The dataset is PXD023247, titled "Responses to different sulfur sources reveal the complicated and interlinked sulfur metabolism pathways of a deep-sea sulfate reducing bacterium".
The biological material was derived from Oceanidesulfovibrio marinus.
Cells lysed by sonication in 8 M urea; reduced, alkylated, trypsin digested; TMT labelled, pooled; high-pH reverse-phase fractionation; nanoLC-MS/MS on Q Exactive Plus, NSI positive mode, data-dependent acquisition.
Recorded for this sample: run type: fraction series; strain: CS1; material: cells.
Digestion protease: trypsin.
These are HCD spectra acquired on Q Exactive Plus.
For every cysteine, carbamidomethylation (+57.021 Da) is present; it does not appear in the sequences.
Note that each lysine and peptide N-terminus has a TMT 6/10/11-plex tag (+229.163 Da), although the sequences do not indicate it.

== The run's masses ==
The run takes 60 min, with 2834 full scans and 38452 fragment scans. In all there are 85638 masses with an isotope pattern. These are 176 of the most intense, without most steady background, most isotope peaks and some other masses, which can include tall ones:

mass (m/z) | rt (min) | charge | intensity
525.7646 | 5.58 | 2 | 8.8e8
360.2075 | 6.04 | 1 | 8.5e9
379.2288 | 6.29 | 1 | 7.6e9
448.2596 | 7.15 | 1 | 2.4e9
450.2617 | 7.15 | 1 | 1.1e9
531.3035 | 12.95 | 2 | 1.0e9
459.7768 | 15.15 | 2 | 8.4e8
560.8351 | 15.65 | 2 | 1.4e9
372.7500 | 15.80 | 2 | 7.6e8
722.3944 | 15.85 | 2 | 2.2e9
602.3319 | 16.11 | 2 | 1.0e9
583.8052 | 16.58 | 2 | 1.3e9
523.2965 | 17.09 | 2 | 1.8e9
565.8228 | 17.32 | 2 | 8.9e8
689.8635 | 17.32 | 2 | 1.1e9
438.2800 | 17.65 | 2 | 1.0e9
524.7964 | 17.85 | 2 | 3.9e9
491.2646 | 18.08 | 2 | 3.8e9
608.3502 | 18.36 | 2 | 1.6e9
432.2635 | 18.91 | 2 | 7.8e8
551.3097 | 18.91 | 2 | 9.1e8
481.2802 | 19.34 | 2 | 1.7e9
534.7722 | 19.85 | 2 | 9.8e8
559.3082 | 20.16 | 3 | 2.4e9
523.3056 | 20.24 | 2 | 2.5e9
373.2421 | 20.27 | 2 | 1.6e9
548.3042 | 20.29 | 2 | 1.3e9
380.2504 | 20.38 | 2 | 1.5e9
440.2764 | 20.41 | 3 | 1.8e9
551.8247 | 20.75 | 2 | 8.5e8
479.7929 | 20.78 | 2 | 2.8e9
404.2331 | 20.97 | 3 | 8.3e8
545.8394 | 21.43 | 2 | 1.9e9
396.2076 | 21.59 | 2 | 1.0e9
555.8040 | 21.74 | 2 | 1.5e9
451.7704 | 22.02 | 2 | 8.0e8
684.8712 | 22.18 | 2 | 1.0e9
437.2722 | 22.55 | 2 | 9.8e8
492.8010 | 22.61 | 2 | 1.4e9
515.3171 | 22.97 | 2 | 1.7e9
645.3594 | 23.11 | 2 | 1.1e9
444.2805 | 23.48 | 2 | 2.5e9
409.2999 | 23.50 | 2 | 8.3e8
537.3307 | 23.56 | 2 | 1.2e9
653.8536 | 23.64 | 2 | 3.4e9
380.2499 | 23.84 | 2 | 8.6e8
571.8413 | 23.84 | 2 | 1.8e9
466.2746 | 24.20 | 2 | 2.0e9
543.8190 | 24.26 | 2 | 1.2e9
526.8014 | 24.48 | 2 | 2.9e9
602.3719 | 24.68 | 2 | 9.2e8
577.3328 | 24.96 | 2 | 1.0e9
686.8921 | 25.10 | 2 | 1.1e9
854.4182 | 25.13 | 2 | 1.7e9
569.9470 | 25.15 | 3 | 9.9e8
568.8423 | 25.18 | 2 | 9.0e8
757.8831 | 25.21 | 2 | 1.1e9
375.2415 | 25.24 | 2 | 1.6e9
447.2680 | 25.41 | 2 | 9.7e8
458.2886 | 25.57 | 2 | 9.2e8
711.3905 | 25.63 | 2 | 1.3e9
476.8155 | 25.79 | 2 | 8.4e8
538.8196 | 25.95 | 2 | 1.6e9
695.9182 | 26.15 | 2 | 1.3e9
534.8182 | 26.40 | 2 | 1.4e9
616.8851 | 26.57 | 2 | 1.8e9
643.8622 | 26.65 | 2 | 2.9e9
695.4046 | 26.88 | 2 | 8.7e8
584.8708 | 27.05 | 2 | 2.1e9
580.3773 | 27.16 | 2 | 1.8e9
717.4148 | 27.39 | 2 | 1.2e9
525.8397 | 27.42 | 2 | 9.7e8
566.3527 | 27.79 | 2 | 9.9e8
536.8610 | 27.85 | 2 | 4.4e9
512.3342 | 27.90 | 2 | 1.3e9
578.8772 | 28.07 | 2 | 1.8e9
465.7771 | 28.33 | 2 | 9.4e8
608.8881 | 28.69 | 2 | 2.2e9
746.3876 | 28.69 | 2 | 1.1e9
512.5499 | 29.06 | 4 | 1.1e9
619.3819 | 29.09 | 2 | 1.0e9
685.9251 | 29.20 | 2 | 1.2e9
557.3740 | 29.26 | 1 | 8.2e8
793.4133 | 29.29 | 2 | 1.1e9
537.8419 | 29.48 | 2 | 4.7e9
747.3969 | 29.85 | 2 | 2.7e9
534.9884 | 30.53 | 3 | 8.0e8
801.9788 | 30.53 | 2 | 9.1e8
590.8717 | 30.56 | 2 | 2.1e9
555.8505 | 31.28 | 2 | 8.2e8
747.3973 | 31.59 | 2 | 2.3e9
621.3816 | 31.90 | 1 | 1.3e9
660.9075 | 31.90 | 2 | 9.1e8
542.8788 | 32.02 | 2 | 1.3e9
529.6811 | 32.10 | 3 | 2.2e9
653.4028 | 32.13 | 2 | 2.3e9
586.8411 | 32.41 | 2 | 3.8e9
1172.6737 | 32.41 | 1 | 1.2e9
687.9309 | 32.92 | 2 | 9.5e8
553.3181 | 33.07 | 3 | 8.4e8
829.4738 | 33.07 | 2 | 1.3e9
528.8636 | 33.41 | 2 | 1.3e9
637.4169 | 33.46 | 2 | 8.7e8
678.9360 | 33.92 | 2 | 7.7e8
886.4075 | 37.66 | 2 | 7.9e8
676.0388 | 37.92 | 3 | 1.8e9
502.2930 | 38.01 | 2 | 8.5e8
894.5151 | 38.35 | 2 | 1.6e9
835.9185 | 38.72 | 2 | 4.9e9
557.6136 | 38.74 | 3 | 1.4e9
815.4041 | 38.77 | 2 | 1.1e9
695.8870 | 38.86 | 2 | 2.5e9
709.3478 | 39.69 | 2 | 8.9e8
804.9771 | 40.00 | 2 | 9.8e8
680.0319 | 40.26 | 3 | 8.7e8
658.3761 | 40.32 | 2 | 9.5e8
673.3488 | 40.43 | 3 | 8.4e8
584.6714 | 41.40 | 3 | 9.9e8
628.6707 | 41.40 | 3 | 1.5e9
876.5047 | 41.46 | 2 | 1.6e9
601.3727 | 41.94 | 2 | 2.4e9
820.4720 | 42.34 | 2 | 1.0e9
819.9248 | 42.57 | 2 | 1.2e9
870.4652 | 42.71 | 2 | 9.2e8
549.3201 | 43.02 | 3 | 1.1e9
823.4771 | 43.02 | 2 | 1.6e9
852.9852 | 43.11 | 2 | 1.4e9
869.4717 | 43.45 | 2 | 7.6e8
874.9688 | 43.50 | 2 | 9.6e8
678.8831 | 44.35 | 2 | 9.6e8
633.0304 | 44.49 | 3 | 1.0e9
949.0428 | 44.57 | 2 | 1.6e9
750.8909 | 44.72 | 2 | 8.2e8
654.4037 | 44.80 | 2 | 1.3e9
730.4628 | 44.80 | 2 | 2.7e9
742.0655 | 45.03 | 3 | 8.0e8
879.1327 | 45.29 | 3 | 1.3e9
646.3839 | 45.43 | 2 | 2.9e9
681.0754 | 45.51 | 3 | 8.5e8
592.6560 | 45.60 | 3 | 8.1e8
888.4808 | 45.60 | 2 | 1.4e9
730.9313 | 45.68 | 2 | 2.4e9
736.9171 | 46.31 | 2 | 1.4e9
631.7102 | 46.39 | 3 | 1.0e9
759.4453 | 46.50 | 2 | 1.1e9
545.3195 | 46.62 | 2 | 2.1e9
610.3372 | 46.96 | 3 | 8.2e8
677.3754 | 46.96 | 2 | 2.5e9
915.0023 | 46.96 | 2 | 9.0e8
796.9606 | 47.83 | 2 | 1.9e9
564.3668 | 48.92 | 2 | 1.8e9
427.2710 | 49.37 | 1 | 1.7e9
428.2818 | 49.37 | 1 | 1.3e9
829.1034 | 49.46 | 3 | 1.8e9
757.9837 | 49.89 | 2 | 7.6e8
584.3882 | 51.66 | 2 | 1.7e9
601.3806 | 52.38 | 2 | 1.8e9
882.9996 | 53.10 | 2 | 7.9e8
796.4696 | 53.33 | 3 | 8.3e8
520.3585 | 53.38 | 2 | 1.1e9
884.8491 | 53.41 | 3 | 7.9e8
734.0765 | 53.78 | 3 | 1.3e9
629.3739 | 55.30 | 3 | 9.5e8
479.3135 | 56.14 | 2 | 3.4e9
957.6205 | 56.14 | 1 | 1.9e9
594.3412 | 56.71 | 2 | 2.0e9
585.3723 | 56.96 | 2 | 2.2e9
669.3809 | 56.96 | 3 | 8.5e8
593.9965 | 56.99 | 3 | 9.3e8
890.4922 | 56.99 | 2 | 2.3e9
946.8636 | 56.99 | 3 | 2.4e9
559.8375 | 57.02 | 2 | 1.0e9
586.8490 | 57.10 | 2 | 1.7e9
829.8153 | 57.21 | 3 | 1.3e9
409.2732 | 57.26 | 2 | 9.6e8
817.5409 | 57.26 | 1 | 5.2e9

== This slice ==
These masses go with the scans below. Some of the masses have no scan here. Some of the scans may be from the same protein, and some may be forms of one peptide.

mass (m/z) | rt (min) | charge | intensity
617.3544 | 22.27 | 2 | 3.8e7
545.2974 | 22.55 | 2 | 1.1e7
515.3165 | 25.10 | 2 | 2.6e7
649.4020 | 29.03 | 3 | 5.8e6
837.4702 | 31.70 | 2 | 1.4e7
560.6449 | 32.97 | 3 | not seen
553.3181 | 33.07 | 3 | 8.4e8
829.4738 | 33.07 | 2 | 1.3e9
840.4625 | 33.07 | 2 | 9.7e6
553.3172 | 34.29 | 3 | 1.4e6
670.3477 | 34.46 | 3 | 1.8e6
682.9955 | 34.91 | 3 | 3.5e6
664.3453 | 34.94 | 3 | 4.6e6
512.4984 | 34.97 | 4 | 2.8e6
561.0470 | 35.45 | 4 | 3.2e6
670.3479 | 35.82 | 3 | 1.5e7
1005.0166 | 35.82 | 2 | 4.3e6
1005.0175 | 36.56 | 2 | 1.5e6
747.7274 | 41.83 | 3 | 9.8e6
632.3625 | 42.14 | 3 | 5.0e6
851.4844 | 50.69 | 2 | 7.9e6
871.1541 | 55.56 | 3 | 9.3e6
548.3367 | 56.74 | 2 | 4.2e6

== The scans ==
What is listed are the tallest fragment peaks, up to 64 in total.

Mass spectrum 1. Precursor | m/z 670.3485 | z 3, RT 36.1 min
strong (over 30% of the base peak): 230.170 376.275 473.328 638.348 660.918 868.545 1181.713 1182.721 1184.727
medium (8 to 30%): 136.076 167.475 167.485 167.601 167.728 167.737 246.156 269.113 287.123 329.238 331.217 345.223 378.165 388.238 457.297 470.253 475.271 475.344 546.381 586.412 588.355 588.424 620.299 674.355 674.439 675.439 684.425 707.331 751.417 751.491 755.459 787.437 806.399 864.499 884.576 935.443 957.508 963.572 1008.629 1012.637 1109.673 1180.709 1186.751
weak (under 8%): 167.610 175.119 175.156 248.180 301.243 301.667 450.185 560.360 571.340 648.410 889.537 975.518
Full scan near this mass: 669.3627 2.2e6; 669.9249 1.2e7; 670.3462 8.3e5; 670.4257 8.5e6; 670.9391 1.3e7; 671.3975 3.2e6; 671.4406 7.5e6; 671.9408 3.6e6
Peak assignments: y1 +R 175.119; y2 +A 246.156; y6 620.299; y7 +S 707.331; y8 +V 806.399; y9 +E 935.443; b4 674.355; b5 +L 787.437; b7 +ST 975.518; b7-18 957.508; intact tag 230.170
Possible identities:
  SEIDLSTVEVSSTADAR, 90%
Source protein: Sulfurtransferase TusA family protein (DQK91_16360, A0A6P1ZDI1)
Another precursor seems to contribute: VQGGLAIPK, 2+, precursor 670.94. Ions: y1 376.275; b2 457.297; y2 473.328; b4 571.340; y3 586.412; b5 684.425; b6 755.459; b7 868.545; y7 884.576; y8 1012.637

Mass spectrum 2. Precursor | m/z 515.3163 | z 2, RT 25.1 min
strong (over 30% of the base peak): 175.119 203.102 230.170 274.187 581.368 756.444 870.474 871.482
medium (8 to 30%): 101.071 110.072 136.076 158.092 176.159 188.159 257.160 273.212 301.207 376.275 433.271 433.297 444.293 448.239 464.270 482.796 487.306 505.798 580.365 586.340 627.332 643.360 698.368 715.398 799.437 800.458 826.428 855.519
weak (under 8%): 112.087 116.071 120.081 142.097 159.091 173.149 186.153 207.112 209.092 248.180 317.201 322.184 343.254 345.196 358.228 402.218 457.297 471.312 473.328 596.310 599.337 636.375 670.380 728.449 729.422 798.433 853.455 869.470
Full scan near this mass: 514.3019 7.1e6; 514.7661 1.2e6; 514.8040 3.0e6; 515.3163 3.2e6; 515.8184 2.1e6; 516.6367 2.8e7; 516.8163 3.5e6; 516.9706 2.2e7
Peak assignments: y1 +R 175.119; y2 +V 274.187; y4 +GL 444.293; y7 +GVE 729.422; b1 +A 301.207; b2 +G 358.228; b3 +V 457.297; b4 +E 586.340; b5 +G 643.360; b6 +L 756.444; b7 +V 855.519; y1-17 158.092; y2-17 257.160; a1 273.212; a6 728.449; imm(R-17) 112.087; intact tag 230.170
Possible identities:
  AGVEGLVR, 99%
Source protein: SDR family oxidoreductase (E8L03_11175, A0ABX6NFR4)

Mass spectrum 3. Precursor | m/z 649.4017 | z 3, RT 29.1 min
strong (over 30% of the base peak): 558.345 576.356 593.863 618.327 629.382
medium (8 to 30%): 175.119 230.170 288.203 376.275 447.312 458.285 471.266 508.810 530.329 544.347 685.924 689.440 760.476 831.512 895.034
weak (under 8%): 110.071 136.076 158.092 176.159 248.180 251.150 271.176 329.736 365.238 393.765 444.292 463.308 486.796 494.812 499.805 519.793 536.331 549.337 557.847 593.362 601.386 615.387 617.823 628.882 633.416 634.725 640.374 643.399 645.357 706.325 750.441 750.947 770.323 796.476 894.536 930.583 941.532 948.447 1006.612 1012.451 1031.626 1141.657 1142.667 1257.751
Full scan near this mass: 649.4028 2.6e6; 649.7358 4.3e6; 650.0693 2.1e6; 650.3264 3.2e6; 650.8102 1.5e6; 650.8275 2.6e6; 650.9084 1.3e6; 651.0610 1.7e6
Peak assignments: y1 +K 376.275; y2 +A 447.312; y3 +E 576.356; y4 +I 689.440; y5 +A 760.476; y6 +A 831.512; y7 +V 930.583; y8 +T 1031.626; b2^2 +KA 329.736; b3^2 +Q 393.765; b4^2 +E 458.285; b5^2 +T 508.810; b6^2 +V 558.345; b7^2 +A 593.863; b8 +A 1257.751; b8^2 629.382; b9^2 +I 685.924; b10^2 +E 750.441; y9-18 1142.667; b5-18^2 499.805; b6-18^2 549.337; parent-18^3 643.399; intact tag 230.170; b10^2 isotope 750.947
Possible identities:
  KAQETVAAIEAK, 99%
Source protein: SDR family oxidoreductase (E8L03_11175, A0ABX6NFR4)
Another precursor seems to contribute: YM(+15.99)DDLEIR, 2+, precursor 650.33. Ions: y1 175.119; y2 288.203; y4 530.329; y5 645.357; b4 770.323; b6 1012.451

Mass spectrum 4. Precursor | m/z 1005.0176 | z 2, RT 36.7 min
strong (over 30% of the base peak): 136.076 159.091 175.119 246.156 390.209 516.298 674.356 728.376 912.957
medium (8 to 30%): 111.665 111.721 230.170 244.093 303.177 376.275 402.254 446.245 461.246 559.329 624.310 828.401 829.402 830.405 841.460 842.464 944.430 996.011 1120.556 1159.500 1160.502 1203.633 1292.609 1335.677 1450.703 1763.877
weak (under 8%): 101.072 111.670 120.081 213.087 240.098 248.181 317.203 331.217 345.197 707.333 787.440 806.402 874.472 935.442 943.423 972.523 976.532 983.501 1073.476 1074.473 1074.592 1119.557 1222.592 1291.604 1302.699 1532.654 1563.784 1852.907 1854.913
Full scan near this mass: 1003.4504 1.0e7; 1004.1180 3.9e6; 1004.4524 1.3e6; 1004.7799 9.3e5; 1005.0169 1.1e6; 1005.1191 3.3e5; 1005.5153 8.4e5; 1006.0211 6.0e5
The same neutral mass as scan 1, at another charge. Shared peaks include scan 1's b4, b5, y1, y2, y7, y8 and y9.
Peak assignments: y1 +R 175.119; y2 +A 246.156; y7 707.333; y8 +V 806.402; y9 +E 935.442; y12 +STV 1222.592; y13 +L 1335.677; y14 +D 1450.703; y15 +I 1563.784; b1 +S 317.203; b2 +E 446.245; b3 +I 559.329; b4 +D 674.356; b5 +L 787.440; b6 +S 874.472; b8 +TV 1074.592; b9 +E 1203.633; b10 +V 1302.699; b15 1763.877; parent-18^2 996.011; intact tag 230.170
Possible identities:
  SEIDLSTVEVSSTADAR, 99%
Source protein: Sulfurtransferase TusA family protein (DQK91_16360, A0A6P1ZDI1)

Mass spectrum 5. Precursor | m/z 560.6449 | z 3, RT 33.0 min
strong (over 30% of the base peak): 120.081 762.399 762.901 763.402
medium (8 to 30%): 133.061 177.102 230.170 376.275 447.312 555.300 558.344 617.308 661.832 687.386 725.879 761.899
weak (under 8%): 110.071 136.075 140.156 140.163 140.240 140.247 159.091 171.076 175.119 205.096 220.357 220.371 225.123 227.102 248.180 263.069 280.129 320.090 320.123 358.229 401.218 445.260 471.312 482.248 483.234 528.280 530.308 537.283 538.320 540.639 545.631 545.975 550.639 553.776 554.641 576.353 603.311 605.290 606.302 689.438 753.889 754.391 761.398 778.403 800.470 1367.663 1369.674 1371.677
Peak assignments: -
Possible identities: not identified

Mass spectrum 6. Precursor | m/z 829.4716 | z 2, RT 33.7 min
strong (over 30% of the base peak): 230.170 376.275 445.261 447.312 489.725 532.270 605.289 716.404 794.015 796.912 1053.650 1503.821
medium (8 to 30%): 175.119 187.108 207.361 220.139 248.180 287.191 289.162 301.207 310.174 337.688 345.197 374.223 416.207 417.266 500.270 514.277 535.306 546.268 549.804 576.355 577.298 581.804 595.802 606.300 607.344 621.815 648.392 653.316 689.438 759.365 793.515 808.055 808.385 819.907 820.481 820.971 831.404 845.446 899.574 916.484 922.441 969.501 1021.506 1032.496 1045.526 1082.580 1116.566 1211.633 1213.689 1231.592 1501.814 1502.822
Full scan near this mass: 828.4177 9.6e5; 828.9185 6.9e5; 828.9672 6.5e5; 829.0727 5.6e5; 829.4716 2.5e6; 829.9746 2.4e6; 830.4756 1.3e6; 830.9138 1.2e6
Peak assignments: y1 +K 376.275; y2 +A 447.312; y3 +E 576.355; y4 +L 689.438; y6 +PL 899.574; y8 +PG 1053.650; y9 +C 1213.689; y9^2 607.344; b1 +G 287.191; b2 +S 374.223; b3 +A 445.261; b4 +C 605.289; b6 +PG 759.365; b8 +PL 969.501; b9 +L 1082.580; b10 +E 1211.633; a3 417.266; a4 577.298; intact tag 230.170
Possible identities:
  GSACPGPLLEAK, 99%
Source protein: Sulfurtransferase TusA family protein (DQK91_16360, A0A6P1ZDI1)

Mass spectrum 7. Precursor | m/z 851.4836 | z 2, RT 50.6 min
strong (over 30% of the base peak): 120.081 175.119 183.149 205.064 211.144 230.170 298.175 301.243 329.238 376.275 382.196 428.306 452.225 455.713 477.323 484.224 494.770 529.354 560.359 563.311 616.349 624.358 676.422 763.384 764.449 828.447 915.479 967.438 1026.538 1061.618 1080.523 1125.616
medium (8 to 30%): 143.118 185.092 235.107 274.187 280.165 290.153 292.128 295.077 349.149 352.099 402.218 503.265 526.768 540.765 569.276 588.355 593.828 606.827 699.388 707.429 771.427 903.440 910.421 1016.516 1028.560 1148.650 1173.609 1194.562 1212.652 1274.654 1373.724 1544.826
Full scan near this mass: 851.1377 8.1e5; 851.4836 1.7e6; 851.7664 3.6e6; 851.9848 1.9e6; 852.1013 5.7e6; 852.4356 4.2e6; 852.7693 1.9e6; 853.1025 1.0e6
Peak assignments: y1 +R 175.119; y9 1026.538; y10 +F 1173.609; y11 +T 1274.654; y12 +V 1373.724; b1 +V 329.238; b2 +V 428.306; b3 +T 529.354; b4 +F 676.422; a1 301.243; imm(F) 120.081; intact tag 230.170
Possible identities:
  VVTFPPMQGLVER, 90%
Source protein: Carbon monoxide dehydrogenase (E8L03_07460, A0ABX6NDV4)

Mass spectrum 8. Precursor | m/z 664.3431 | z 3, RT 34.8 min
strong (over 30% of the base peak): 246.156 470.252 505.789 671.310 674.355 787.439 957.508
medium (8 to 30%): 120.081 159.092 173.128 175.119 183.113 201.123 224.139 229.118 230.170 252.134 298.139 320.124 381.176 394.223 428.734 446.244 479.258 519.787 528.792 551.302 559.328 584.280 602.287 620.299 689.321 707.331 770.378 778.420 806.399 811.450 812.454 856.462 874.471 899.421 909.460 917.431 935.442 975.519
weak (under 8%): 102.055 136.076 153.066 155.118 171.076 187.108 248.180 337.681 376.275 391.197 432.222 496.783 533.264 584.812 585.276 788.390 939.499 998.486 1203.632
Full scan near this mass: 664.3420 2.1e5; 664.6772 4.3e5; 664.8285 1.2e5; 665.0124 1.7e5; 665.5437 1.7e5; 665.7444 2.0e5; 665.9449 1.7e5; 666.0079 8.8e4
Peak assignments: -
Possible identities: no peptide assigned

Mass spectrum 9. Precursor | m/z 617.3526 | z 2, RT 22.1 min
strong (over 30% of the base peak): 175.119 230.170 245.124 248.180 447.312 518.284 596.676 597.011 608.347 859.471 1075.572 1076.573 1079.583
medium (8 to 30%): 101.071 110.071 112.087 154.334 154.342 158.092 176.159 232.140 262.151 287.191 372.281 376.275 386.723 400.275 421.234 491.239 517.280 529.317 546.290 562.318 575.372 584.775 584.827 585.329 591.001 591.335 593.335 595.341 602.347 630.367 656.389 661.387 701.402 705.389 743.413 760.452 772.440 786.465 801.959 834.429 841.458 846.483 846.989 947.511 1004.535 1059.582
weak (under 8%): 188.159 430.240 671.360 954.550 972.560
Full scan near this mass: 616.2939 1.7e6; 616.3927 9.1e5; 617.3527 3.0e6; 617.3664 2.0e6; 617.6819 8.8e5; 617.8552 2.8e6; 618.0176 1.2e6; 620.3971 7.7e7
Peak assignments: y1 +R 175.119; y2 +S 262.151; y7 705.389; y8 +E 834.429; y9 +L 947.511; b1 +G 287.191; b2 +L 400.275; b3 +E 529.317; b4 +T 630.367; b5 +A 701.402; b6 +A 772.440; b7 +S 859.471; b8 +I 972.560; b9 +S 1059.582; y1-17 158.092; y2-17 245.124; b7-18 841.458; b8-18 954.550; a2 372.281; parent-18^2 608.347; imm(R-17) 112.087; intact tag 230.170
Possible identities:
  GLETAASISR, 99%
Source protein: Carbon monoxide dehydrogenase (E8L03_07460, A0ABX6NDV4)

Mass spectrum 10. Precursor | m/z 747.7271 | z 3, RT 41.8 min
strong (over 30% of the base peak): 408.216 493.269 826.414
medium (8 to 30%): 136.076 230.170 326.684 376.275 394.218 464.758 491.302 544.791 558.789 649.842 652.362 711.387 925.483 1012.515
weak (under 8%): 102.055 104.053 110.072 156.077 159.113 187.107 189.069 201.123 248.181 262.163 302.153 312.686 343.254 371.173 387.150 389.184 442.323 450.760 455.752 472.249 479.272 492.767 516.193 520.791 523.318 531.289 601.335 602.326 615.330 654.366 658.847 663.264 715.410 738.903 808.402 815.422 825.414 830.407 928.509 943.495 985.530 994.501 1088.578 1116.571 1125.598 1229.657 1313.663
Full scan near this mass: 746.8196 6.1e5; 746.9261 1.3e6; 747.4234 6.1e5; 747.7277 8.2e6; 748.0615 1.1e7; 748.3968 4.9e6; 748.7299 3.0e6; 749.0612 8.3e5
Peak assignments: y1 +K 376.275; y2 +D 491.302; y3 +Y 654.366; y4 +G 711.387; y5 +D 826.414; y6 +V 925.483; y7 +S 1012.515; y8 +L 1125.598; y10 +GM 1313.663; b3 +VGH 523.318; b3^2 262.163; b4 +E 652.362; b4^2 326.684; b5 +Y 815.422; b5^2 408.216; b6 +L 928.509; b6^2 464.758; b7 +G 985.530; b7^2 493.269; b8 +M 1116.571; b8^2 558.789; b9 +L 1229.657; b9^2 615.330; b10^2 +S 658.847; y5-18 808.402; y7-18 994.501; b6-18^2 455.752; b10-18^2 649.842; a8 1088.578; internal SV-28 159.113; internal SV 187.107; internal GM 189.069; internal LS 201.123; internal LGM 302.153; internal GMLS 389.184; imm(E) 102.055; imm(M) 104.053; imm(H) 110.072; imm(Y) 136.076; intact tag 230.170
Possible identities:
  VGHEYLGMLSVDGYDK, 99%
Source protein: Sulfurtransferase TusA family protein (DQK91_16360, A0A6P1ZDI1)

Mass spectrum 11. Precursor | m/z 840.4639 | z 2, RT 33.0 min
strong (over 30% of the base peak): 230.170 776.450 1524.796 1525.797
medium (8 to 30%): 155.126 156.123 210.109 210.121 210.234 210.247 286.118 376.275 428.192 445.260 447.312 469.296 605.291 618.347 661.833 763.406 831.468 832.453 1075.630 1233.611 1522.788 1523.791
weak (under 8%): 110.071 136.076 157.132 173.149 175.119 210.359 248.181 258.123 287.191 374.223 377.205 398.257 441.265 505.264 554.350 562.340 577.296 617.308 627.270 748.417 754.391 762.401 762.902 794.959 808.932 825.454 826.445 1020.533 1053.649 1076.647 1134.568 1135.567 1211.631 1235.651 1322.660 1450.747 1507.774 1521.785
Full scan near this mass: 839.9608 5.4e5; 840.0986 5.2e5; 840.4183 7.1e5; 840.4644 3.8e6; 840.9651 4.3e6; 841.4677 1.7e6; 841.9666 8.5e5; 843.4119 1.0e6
Compared with scan 6, this peptide measures about 21.98 Da heavier. Recurring here: scan 6's b1, b2, b3, b4, y1 and y2. Shifted by that mass: scan 6's b10 to 1233.611, y8 to 1075.630, y9 to 1235.651.
Peak assignments: y1 +K 376.275; y2 +A 447.312; y8 1075.630; y9 +C 1235.651; b1 +G 287.191; b2 +S 374.223; b3 +A 445.260; b4 +C 605.291; b10 1233.611; a4 577.296; intact tag 230.170
Possible identities:
  GSACPGPLLEAK with a sodium ion in place of a proton (+21.982 Da) (unlocalised), 90%
Source protein: Sulfurtransferase TusA family protein (DQK91_16360, A0A6P1ZDI1)

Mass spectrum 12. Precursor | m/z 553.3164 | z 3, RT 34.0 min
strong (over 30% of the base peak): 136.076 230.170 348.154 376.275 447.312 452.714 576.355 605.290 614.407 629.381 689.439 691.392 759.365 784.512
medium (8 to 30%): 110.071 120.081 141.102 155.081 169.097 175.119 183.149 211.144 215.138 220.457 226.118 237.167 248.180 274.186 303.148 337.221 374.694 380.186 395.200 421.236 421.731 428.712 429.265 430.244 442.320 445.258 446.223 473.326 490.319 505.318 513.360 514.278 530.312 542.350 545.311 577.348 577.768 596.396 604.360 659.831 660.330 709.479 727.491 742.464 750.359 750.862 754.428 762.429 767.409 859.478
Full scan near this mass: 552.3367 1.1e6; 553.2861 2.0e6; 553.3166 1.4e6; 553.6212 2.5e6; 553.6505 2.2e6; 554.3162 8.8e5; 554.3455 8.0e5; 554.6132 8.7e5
Same neutral mass as scan 6, at another charge and at about the same time. Recurring here: that scan's b3, b4, b6, y1, y2, y3 and y4.
Peak assignments: y1 +K 376.275; y2 +A 447.312; y3 +E 576.355; y4 +L 689.439; b3 +GSA 445.258; b4 +C 605.290; b6 +PG 759.365; y5-18 784.512; intact tag 230.170
Possible identities:
  GSACPGPLLEAK, 99%
Source protein: Sulfurtransferase TusA family protein (DQK91_16360, A0A6P1ZDI1)

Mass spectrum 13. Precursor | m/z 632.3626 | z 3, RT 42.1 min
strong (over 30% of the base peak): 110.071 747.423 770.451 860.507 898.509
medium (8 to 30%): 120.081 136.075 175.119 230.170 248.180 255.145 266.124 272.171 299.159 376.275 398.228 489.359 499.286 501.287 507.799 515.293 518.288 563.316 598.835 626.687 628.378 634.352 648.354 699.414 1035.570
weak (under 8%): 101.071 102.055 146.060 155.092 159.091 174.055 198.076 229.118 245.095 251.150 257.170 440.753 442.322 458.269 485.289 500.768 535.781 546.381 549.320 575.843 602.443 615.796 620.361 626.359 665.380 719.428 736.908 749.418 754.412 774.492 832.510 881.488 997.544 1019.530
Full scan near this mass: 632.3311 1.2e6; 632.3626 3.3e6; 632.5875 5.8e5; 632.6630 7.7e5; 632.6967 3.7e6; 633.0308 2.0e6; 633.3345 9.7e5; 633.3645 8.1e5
Peak assignments: y1 +R 175.119; y2 +P 272.171; y4 +SV 458.269; y5 +G 515.293; y6 +L 628.378; y7 +A 699.414; y8 +A 770.451; y9 +Q 898.509; y10 +H 1035.570; y10^2 518.288; b3 +GVD 501.287; b4 +F 648.354; b5 +V 747.423; b6 +L 860.507; b7^2 +H 499.286; b8^2 +Q 563.316; b9^2 +A 598.835; b10^2 +A 634.352; y2-17 255.145; y9-17 881.488; y9-18^2 440.753; b13-17^2 754.412; a4 620.361; a5 719.428; a6 832.510; parent-18^3 626.359; parent-17^3 626.687; internal LH 251.150; internal HQ 266.124; imm(Q) 101.071; imm(H) 110.071; imm(F) 120.081; intact tag 230.170
Possible identities:
  GVDFVLHQAALGSVPR, 99%
Source protein: SDR family oxidoreductase (E8L03_03105, A0ABX6NCK9)

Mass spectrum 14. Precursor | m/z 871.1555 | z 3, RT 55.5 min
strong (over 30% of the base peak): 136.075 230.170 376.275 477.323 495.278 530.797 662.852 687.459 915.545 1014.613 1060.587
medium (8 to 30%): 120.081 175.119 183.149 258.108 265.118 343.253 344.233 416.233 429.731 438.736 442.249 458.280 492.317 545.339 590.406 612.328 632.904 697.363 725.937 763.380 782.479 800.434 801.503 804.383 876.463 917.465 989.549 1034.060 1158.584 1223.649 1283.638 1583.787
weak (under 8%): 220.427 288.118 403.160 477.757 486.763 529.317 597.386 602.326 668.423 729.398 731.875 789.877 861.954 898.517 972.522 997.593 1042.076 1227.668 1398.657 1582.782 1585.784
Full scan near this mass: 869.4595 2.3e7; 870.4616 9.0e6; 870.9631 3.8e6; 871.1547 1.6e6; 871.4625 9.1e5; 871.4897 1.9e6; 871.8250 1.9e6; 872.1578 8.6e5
Peak assignments: y1 +R 175.119; y5 545.339; y9 917.465; y18^2 1042.076; b2 +AD 416.233; b3 +I 529.317; b5^2 +PK 492.317; b7^2 +PL 597.386; b8^2 +A 632.904; b9^2 +A 668.423; b10^2 +D 725.937; b11^2 +I 782.479; b16^2 1034.060; intact tag 230.170
Possible identities:
  ADIPKPLAADIMGEADALVSR, 98%
Source protein: Phosphoenolpyruvate synthase (E8L03_12545, A0ABX6NI22)
Another precursor seems to contribute: PDGYTILAYTSSVVNNPITK, 3+, precursor 871.15. Ions: y1 376.275; b2 442.249; y2 477.323; y3 590.406; y4 687.459; b5 763.380; y5 801.503; b6 876.463; y6 915.545; b7 989.549; y7 1014.613; b8 1060.587; b9 1223.649

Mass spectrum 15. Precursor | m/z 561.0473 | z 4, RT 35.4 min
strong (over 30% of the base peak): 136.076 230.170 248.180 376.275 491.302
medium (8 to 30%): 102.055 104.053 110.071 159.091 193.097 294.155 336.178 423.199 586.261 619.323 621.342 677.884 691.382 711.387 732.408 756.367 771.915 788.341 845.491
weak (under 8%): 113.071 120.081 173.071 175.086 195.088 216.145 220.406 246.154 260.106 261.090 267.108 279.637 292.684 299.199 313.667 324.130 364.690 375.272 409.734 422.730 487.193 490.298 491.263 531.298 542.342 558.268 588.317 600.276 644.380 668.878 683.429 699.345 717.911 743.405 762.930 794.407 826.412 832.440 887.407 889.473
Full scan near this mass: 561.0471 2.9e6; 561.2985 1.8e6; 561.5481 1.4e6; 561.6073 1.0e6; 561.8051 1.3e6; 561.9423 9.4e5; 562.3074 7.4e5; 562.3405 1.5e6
Same neutral mass as scan 10, in a different charge state, but 6 min earlier. Shared peaks include that scan's y1, y2, y4 and y5.
Peak assignments: y1 +K 376.275; y2 +D 491.302; y2^2 246.154; y4 +GY 711.387; y5 +D 826.412; b13^2 794.407; internal GHE 324.130; internal GHEY 487.193; imm(E) 102.055; imm(M) 104.053; imm(H) 110.071; imm(Y) 136.076; intact tag 230.170
Possible identities:
  VGHEYLGMLSVDGYDK, 90%
Source protein: Sulfurtransferase TusA family protein (DQK91_16360, A0A6P1ZDI1)

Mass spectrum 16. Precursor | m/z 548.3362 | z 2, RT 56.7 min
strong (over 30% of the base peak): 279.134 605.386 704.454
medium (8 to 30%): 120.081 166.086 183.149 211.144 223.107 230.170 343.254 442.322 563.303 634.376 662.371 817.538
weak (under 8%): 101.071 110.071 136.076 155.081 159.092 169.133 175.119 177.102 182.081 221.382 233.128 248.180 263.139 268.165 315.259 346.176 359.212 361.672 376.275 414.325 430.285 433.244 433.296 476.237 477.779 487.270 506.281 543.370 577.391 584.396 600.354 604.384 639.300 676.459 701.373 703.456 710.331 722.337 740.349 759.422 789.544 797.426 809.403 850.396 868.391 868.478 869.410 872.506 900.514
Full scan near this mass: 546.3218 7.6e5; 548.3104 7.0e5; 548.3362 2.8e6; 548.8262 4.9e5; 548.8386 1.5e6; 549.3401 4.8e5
Peak assignments: y1 +Y 182.081; y2 +P 279.134; b1 +I 343.254; b2 +V 442.322; b3 +Y 605.386; b4 +V 704.454; b5 +I 817.538; a1 315.259; a2 414.325; a3 577.391; a4 676.459; a5 789.544; internal IP-28 183.149; internal IP 211.144; internal VY 263.139; imm(Y) 136.076; intact tag 230.170
Possible identities:
  IVYVIPY, 98%
Source protein: CRISPR-associated helicase/endonuclease Cas3 (DQK91_21330, A0A6P1ZAP1)

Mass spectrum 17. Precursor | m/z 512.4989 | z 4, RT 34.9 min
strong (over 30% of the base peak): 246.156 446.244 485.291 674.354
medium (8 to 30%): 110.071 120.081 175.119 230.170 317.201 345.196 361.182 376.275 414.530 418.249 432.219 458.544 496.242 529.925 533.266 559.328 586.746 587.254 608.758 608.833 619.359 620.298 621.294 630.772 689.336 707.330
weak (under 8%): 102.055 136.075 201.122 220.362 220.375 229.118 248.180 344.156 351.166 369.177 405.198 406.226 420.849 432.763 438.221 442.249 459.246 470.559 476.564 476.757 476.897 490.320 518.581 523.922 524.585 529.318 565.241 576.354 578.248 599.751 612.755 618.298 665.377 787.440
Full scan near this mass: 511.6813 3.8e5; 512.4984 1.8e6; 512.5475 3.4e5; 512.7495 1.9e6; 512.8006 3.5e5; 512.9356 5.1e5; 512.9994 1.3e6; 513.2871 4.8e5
Relative to scan 1, the neutral mass is about 37.94 Da heavier. The peaks in common include scan 1's b4, b5, y1, y2, y6 and y7.
Peak assignments: y1 +R 175.119; y2 +A 246.156; y3 +D 361.182; y4 +A 432.219; y5 +T 533.266; y6 +S 620.298; y7 +S 707.330; y11^2 587.254; y12^2 +S 630.772; b1 +S 317.201; b2 +E 446.244; b3 +I 559.328; b4 +D 674.354; b5 +L 787.440; y3-17 344.156; y11-18^2 578.248; a2 418.249; internal LS 201.122; internal ID 229.118; imm(E) 102.055; intact tag 230.170
Possible identities:
  SEIDLSTVEVSSTADAR with a calcium ion in place of two protons (+37.947 Da) (unlocalised), 90%
Source protein: Sulfurtransferase TusA family protein (DQK91_16360, A0A6P1ZDI1)

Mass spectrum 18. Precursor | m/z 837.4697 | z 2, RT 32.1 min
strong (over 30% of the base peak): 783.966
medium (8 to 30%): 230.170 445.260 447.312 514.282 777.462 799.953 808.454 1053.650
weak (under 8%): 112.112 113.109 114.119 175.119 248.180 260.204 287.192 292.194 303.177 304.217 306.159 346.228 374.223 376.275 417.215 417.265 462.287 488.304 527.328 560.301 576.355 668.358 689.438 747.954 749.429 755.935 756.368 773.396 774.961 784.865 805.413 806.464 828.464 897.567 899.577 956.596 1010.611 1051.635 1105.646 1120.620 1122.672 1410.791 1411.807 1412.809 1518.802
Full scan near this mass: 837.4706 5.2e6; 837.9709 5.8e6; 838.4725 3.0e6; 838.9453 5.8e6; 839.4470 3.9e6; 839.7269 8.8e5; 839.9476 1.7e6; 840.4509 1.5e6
Compared with scan 6, this peptide measures about 16.00 Da heavier. The peaks in common include scan 6's b1, b2, b3, y1, y2, y3, y4 and y6.
Peak assignments: y1 +K 376.275; y2 +A 447.312; y3 +E 576.355; y4 +L 689.438; y6 +PL 899.577; y7 +G 956.596; b1 +G 287.192; b2 +S 374.223; b3 +A 445.260; y8-18 1051.635; a2 346.228; a3 417.265; parent-18^2 828.464; intact tag 230.170
Possible identities:
  GSACP(+15.99)GPLLEAK, 70%
  something else, 30%
Source protein: Sulfurtransferase TusA family protein (DQK91_16360, A0A6P1ZDI1), if the peptide is right

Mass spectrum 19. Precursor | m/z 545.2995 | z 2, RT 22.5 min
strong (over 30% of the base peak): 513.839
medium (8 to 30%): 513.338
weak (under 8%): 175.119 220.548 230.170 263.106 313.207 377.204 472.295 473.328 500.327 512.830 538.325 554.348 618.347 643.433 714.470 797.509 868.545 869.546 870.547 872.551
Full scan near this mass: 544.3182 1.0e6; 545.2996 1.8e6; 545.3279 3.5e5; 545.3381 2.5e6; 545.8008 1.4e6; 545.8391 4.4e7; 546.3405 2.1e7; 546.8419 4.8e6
Peak assignments: y1 +R 175.119; intact tag 230.170
Possible identities:
  WSESPVR, 45%
  something else, 55%
Source protein: CRISPR-associated helicase/endonuclease Cas3 (DQK91_21330, A0A6P1ZAP1), if the peptide is right

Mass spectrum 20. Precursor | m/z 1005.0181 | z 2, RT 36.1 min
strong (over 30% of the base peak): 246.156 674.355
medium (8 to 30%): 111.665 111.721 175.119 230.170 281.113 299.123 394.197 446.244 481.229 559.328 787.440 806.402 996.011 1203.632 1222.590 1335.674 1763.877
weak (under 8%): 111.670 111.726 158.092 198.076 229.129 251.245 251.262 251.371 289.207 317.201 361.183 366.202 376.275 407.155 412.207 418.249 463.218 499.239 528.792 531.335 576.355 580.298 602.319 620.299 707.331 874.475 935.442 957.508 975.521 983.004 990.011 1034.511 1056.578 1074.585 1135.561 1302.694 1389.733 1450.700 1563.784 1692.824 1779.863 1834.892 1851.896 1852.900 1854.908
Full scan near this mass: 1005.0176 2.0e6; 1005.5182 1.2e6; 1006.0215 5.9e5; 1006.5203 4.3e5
The same precursor as scan 4. Recurring here: scan 4's y2, y7, y8, y9, y12, y13, y14 and y15.
Peak assignments: y1 +R 175.119; y2 +A 246.156; y3 +D 361.183; y6 +STA 620.299; y7 +S 707.331; y8 +V 806.402; y9 +E 935.442; y10 +V 1034.511; y11 +T 1135.561; y12 +S 1222.590; y13 +L 1335.674; y14 +D 1450.700; y15 +I 1563.784; y16 +E 1692.824; b1 +S 317.201; b2 +E 446.244; b3 +I 559.328; b4 +D 674.355; b5 +L 787.440; b6 +S 874.475; b7 +T 975.521; b8 +V 1074.585; b9 +E 1203.632; b10 +V 1302.694; b11 +S 1389.733; b15 1763.877; y1-17 158.092; y2-17 229.129; b7-18 957.508; b8-18 1056.578; a1 289.207; a2 418.249; a3 531.335; parent-18^2 996.011; intact tag 230.170
Possible identities:
  SEIDLSTVEVSSTADAR, 99%
Source protein: Sulfurtransferase TusA family protein (DQK91_16360, A0A6P1ZDI1)

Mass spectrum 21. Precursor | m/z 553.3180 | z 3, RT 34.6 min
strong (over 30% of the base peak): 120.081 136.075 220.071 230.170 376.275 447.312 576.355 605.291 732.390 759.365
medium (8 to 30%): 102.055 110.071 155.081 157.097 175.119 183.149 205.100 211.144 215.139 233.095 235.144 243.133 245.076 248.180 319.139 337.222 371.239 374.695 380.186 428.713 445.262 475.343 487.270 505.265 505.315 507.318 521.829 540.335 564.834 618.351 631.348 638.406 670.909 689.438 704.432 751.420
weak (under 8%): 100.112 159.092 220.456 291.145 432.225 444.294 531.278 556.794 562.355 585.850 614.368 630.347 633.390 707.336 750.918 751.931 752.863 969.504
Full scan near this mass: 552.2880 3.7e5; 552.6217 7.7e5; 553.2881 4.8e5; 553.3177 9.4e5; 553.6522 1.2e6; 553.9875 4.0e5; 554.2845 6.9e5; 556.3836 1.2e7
Same neutral mass as scan 6, at another charge. The peaks in common include that scan's b3, b4, b6, b8, y1, y2, y3 and y4.
Peak assignments: y1 +K 376.275; y2 +A 447.312; y3 +E 576.355; y4 +L 689.438; b3 +GSA 445.262; b4 +C 605.291; b6 +PG 759.365; b8 +PL 969.504; imm(E) 102.055; intact tag 230.170
Possible identities:
  GSACPGPLLEAK, 99%
Source protein: Sulfurtransferase TusA family protein (DQK91_16360, A0A6P1ZDI1)

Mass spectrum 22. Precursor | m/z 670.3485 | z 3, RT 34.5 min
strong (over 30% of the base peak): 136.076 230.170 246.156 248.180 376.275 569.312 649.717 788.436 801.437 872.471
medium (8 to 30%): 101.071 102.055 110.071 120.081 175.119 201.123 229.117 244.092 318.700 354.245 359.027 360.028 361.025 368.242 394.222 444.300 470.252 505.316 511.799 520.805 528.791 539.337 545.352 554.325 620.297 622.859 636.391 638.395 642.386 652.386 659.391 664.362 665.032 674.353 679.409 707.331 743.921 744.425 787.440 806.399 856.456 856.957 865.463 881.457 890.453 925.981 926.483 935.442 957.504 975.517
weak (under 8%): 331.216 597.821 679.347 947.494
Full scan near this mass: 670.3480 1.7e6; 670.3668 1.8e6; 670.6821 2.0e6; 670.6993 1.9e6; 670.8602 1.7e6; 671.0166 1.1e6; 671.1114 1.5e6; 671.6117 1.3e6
Same precursor as scan 1, but 2 min earlier. Shared peaks include that scan's b5, b7, y1, y2, y6, y7, y8 and y9.
Peak assignments: y1 +R 175.119; y2 +A 246.156; y6 620.297; y7 +S 707.331; y8 +V 806.399; y9 +E 935.442; b4 674.353; b5 +L 787.440; b7 +ST 975.517; b6-18 856.456; b7-18 957.504; imm(E) 102.055; intact tag 230.170
Possible identities:
  SEIDLSTVEVSSTADAR, 99%
Source protein: Sulfurtransferase TusA family protein (DQK91_16360, A0A6P1ZDI1)

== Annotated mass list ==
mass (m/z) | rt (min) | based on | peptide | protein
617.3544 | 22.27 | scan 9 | GLETAASISR | Carbon monoxide dehydrogenase (A0ABX6NDV4)
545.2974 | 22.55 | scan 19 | WSESPVR (only a guess) | CRISPR-associated helicase/endonuclease Cas3 (A0A6P1ZAP1), if the peptide is right
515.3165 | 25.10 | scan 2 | AGVEGLVR | SDR family oxidoreductase (A0ABX6NFR4)
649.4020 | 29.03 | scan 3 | KAQETVAAIEAK | SDR family oxidoreductase (A0ABX6NFR4)
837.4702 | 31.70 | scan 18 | GSACP(+15.99)GPLLEAK (uncertain) | Sulfurtransferase TusA family protein (A0A6P1ZDI1), if the peptide is right
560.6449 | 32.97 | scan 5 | no label | -
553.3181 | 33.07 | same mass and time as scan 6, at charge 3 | GSACPGPLLEAK | Sulfurtransferase TusA family protein (A0A6P1ZDI1)
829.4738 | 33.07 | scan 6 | GSACPGPLLEAK | Sulfurtransferase TusA family protein (A0A6P1ZDI1)
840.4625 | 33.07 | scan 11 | GSACPGPLLEAK with a sodium ion in place of a proton (+21.982 Da); the site is not settled | Sulfurtransferase TusA family protein (A0A6P1ZDI1)
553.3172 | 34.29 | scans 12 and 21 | GSACPGPLLEAK | Sulfurtransferase TusA family protein (A0A6P1ZDI1)
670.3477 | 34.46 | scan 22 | SEIDLSTVEVSSTADAR | Sulfurtransferase TusA family protein (A0A6P1ZDI1)
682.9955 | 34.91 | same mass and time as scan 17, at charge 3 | SEIDLSTVEVSSTADAR and a calcium ion in place of two protons (+37.947 Da), position not fixed by the fragments | Sulfurtransferase TusA family protein (A0A6P1ZDI1)
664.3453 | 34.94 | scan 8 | no label | -
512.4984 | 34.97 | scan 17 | SEIDLSTVEVSSTADAR, carrying a calcium ion in place of two protons (+37.947 Da) at an undetermined site | Sulfurtransferase TusA family protein (A0A6P1ZDI1)
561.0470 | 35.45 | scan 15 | VGHEYLGMLSVDGYDK | Sulfurtransferase TusA family protein (A0A6P1ZDI1)
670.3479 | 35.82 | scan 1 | SEIDLSTVEVSSTADAR | Sulfurtransferase TusA family protein (A0A6P1ZDI1)
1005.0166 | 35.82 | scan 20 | SEIDLSTVEVSSTADAR | Sulfurtransferase TusA family protein (A0A6P1ZDI1)
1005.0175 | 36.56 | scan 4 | SEIDLSTVEVSSTADAR | Sulfurtransferase TusA family protein (A0A6P1ZDI1)
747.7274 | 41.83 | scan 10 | VGHEYLGMLSVDGYDK | Sulfurtransferase TusA family protein (A0A6P1ZDI1)
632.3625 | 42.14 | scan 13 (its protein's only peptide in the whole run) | GVDFVLHQAALGSVPR | SDR family oxidoreductase (A0ABX6NCK9) (rests on one peptide)
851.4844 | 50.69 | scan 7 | VVTFPPMQGLVER | Carbon monoxide dehydrogenase (A0ABX6NDV4)
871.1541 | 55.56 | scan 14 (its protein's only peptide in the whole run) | ADIPKPLAADIMGEADALVSR | Phosphoenolpyruvate synthase (A0ABX6NI22) (rests on one peptide)
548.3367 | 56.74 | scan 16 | IVYVIPY | CRISPR-associated helicase/endonuclease Cas3 (A0A6P1ZAP1)

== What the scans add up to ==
- Scans 1, 4, 6, 10, 11, 12, 15, 17, 20, 21 and 22: 3 peptides of Sulfurtransferase TusA family protein (DQK91_16360, A0A6P1ZDI1). These scans cover residues 2-30 and 62-77 of its 84 residues. Scan 18 may belong here too.
- Scans 2 and 3: 2 peptides of SDR family oxidoreductase (E8L03_11175, A0ABX6NFR4). These scans cover residues 45-56 and 161-168 of its 249 residues.
- Scans 7 and 9: 2 peptides of Carbon monoxide dehydrogenase (E8L03_07460, A0ABX6NDV4). These scans cover residues 171-180 and 213-225 of its 258 residues.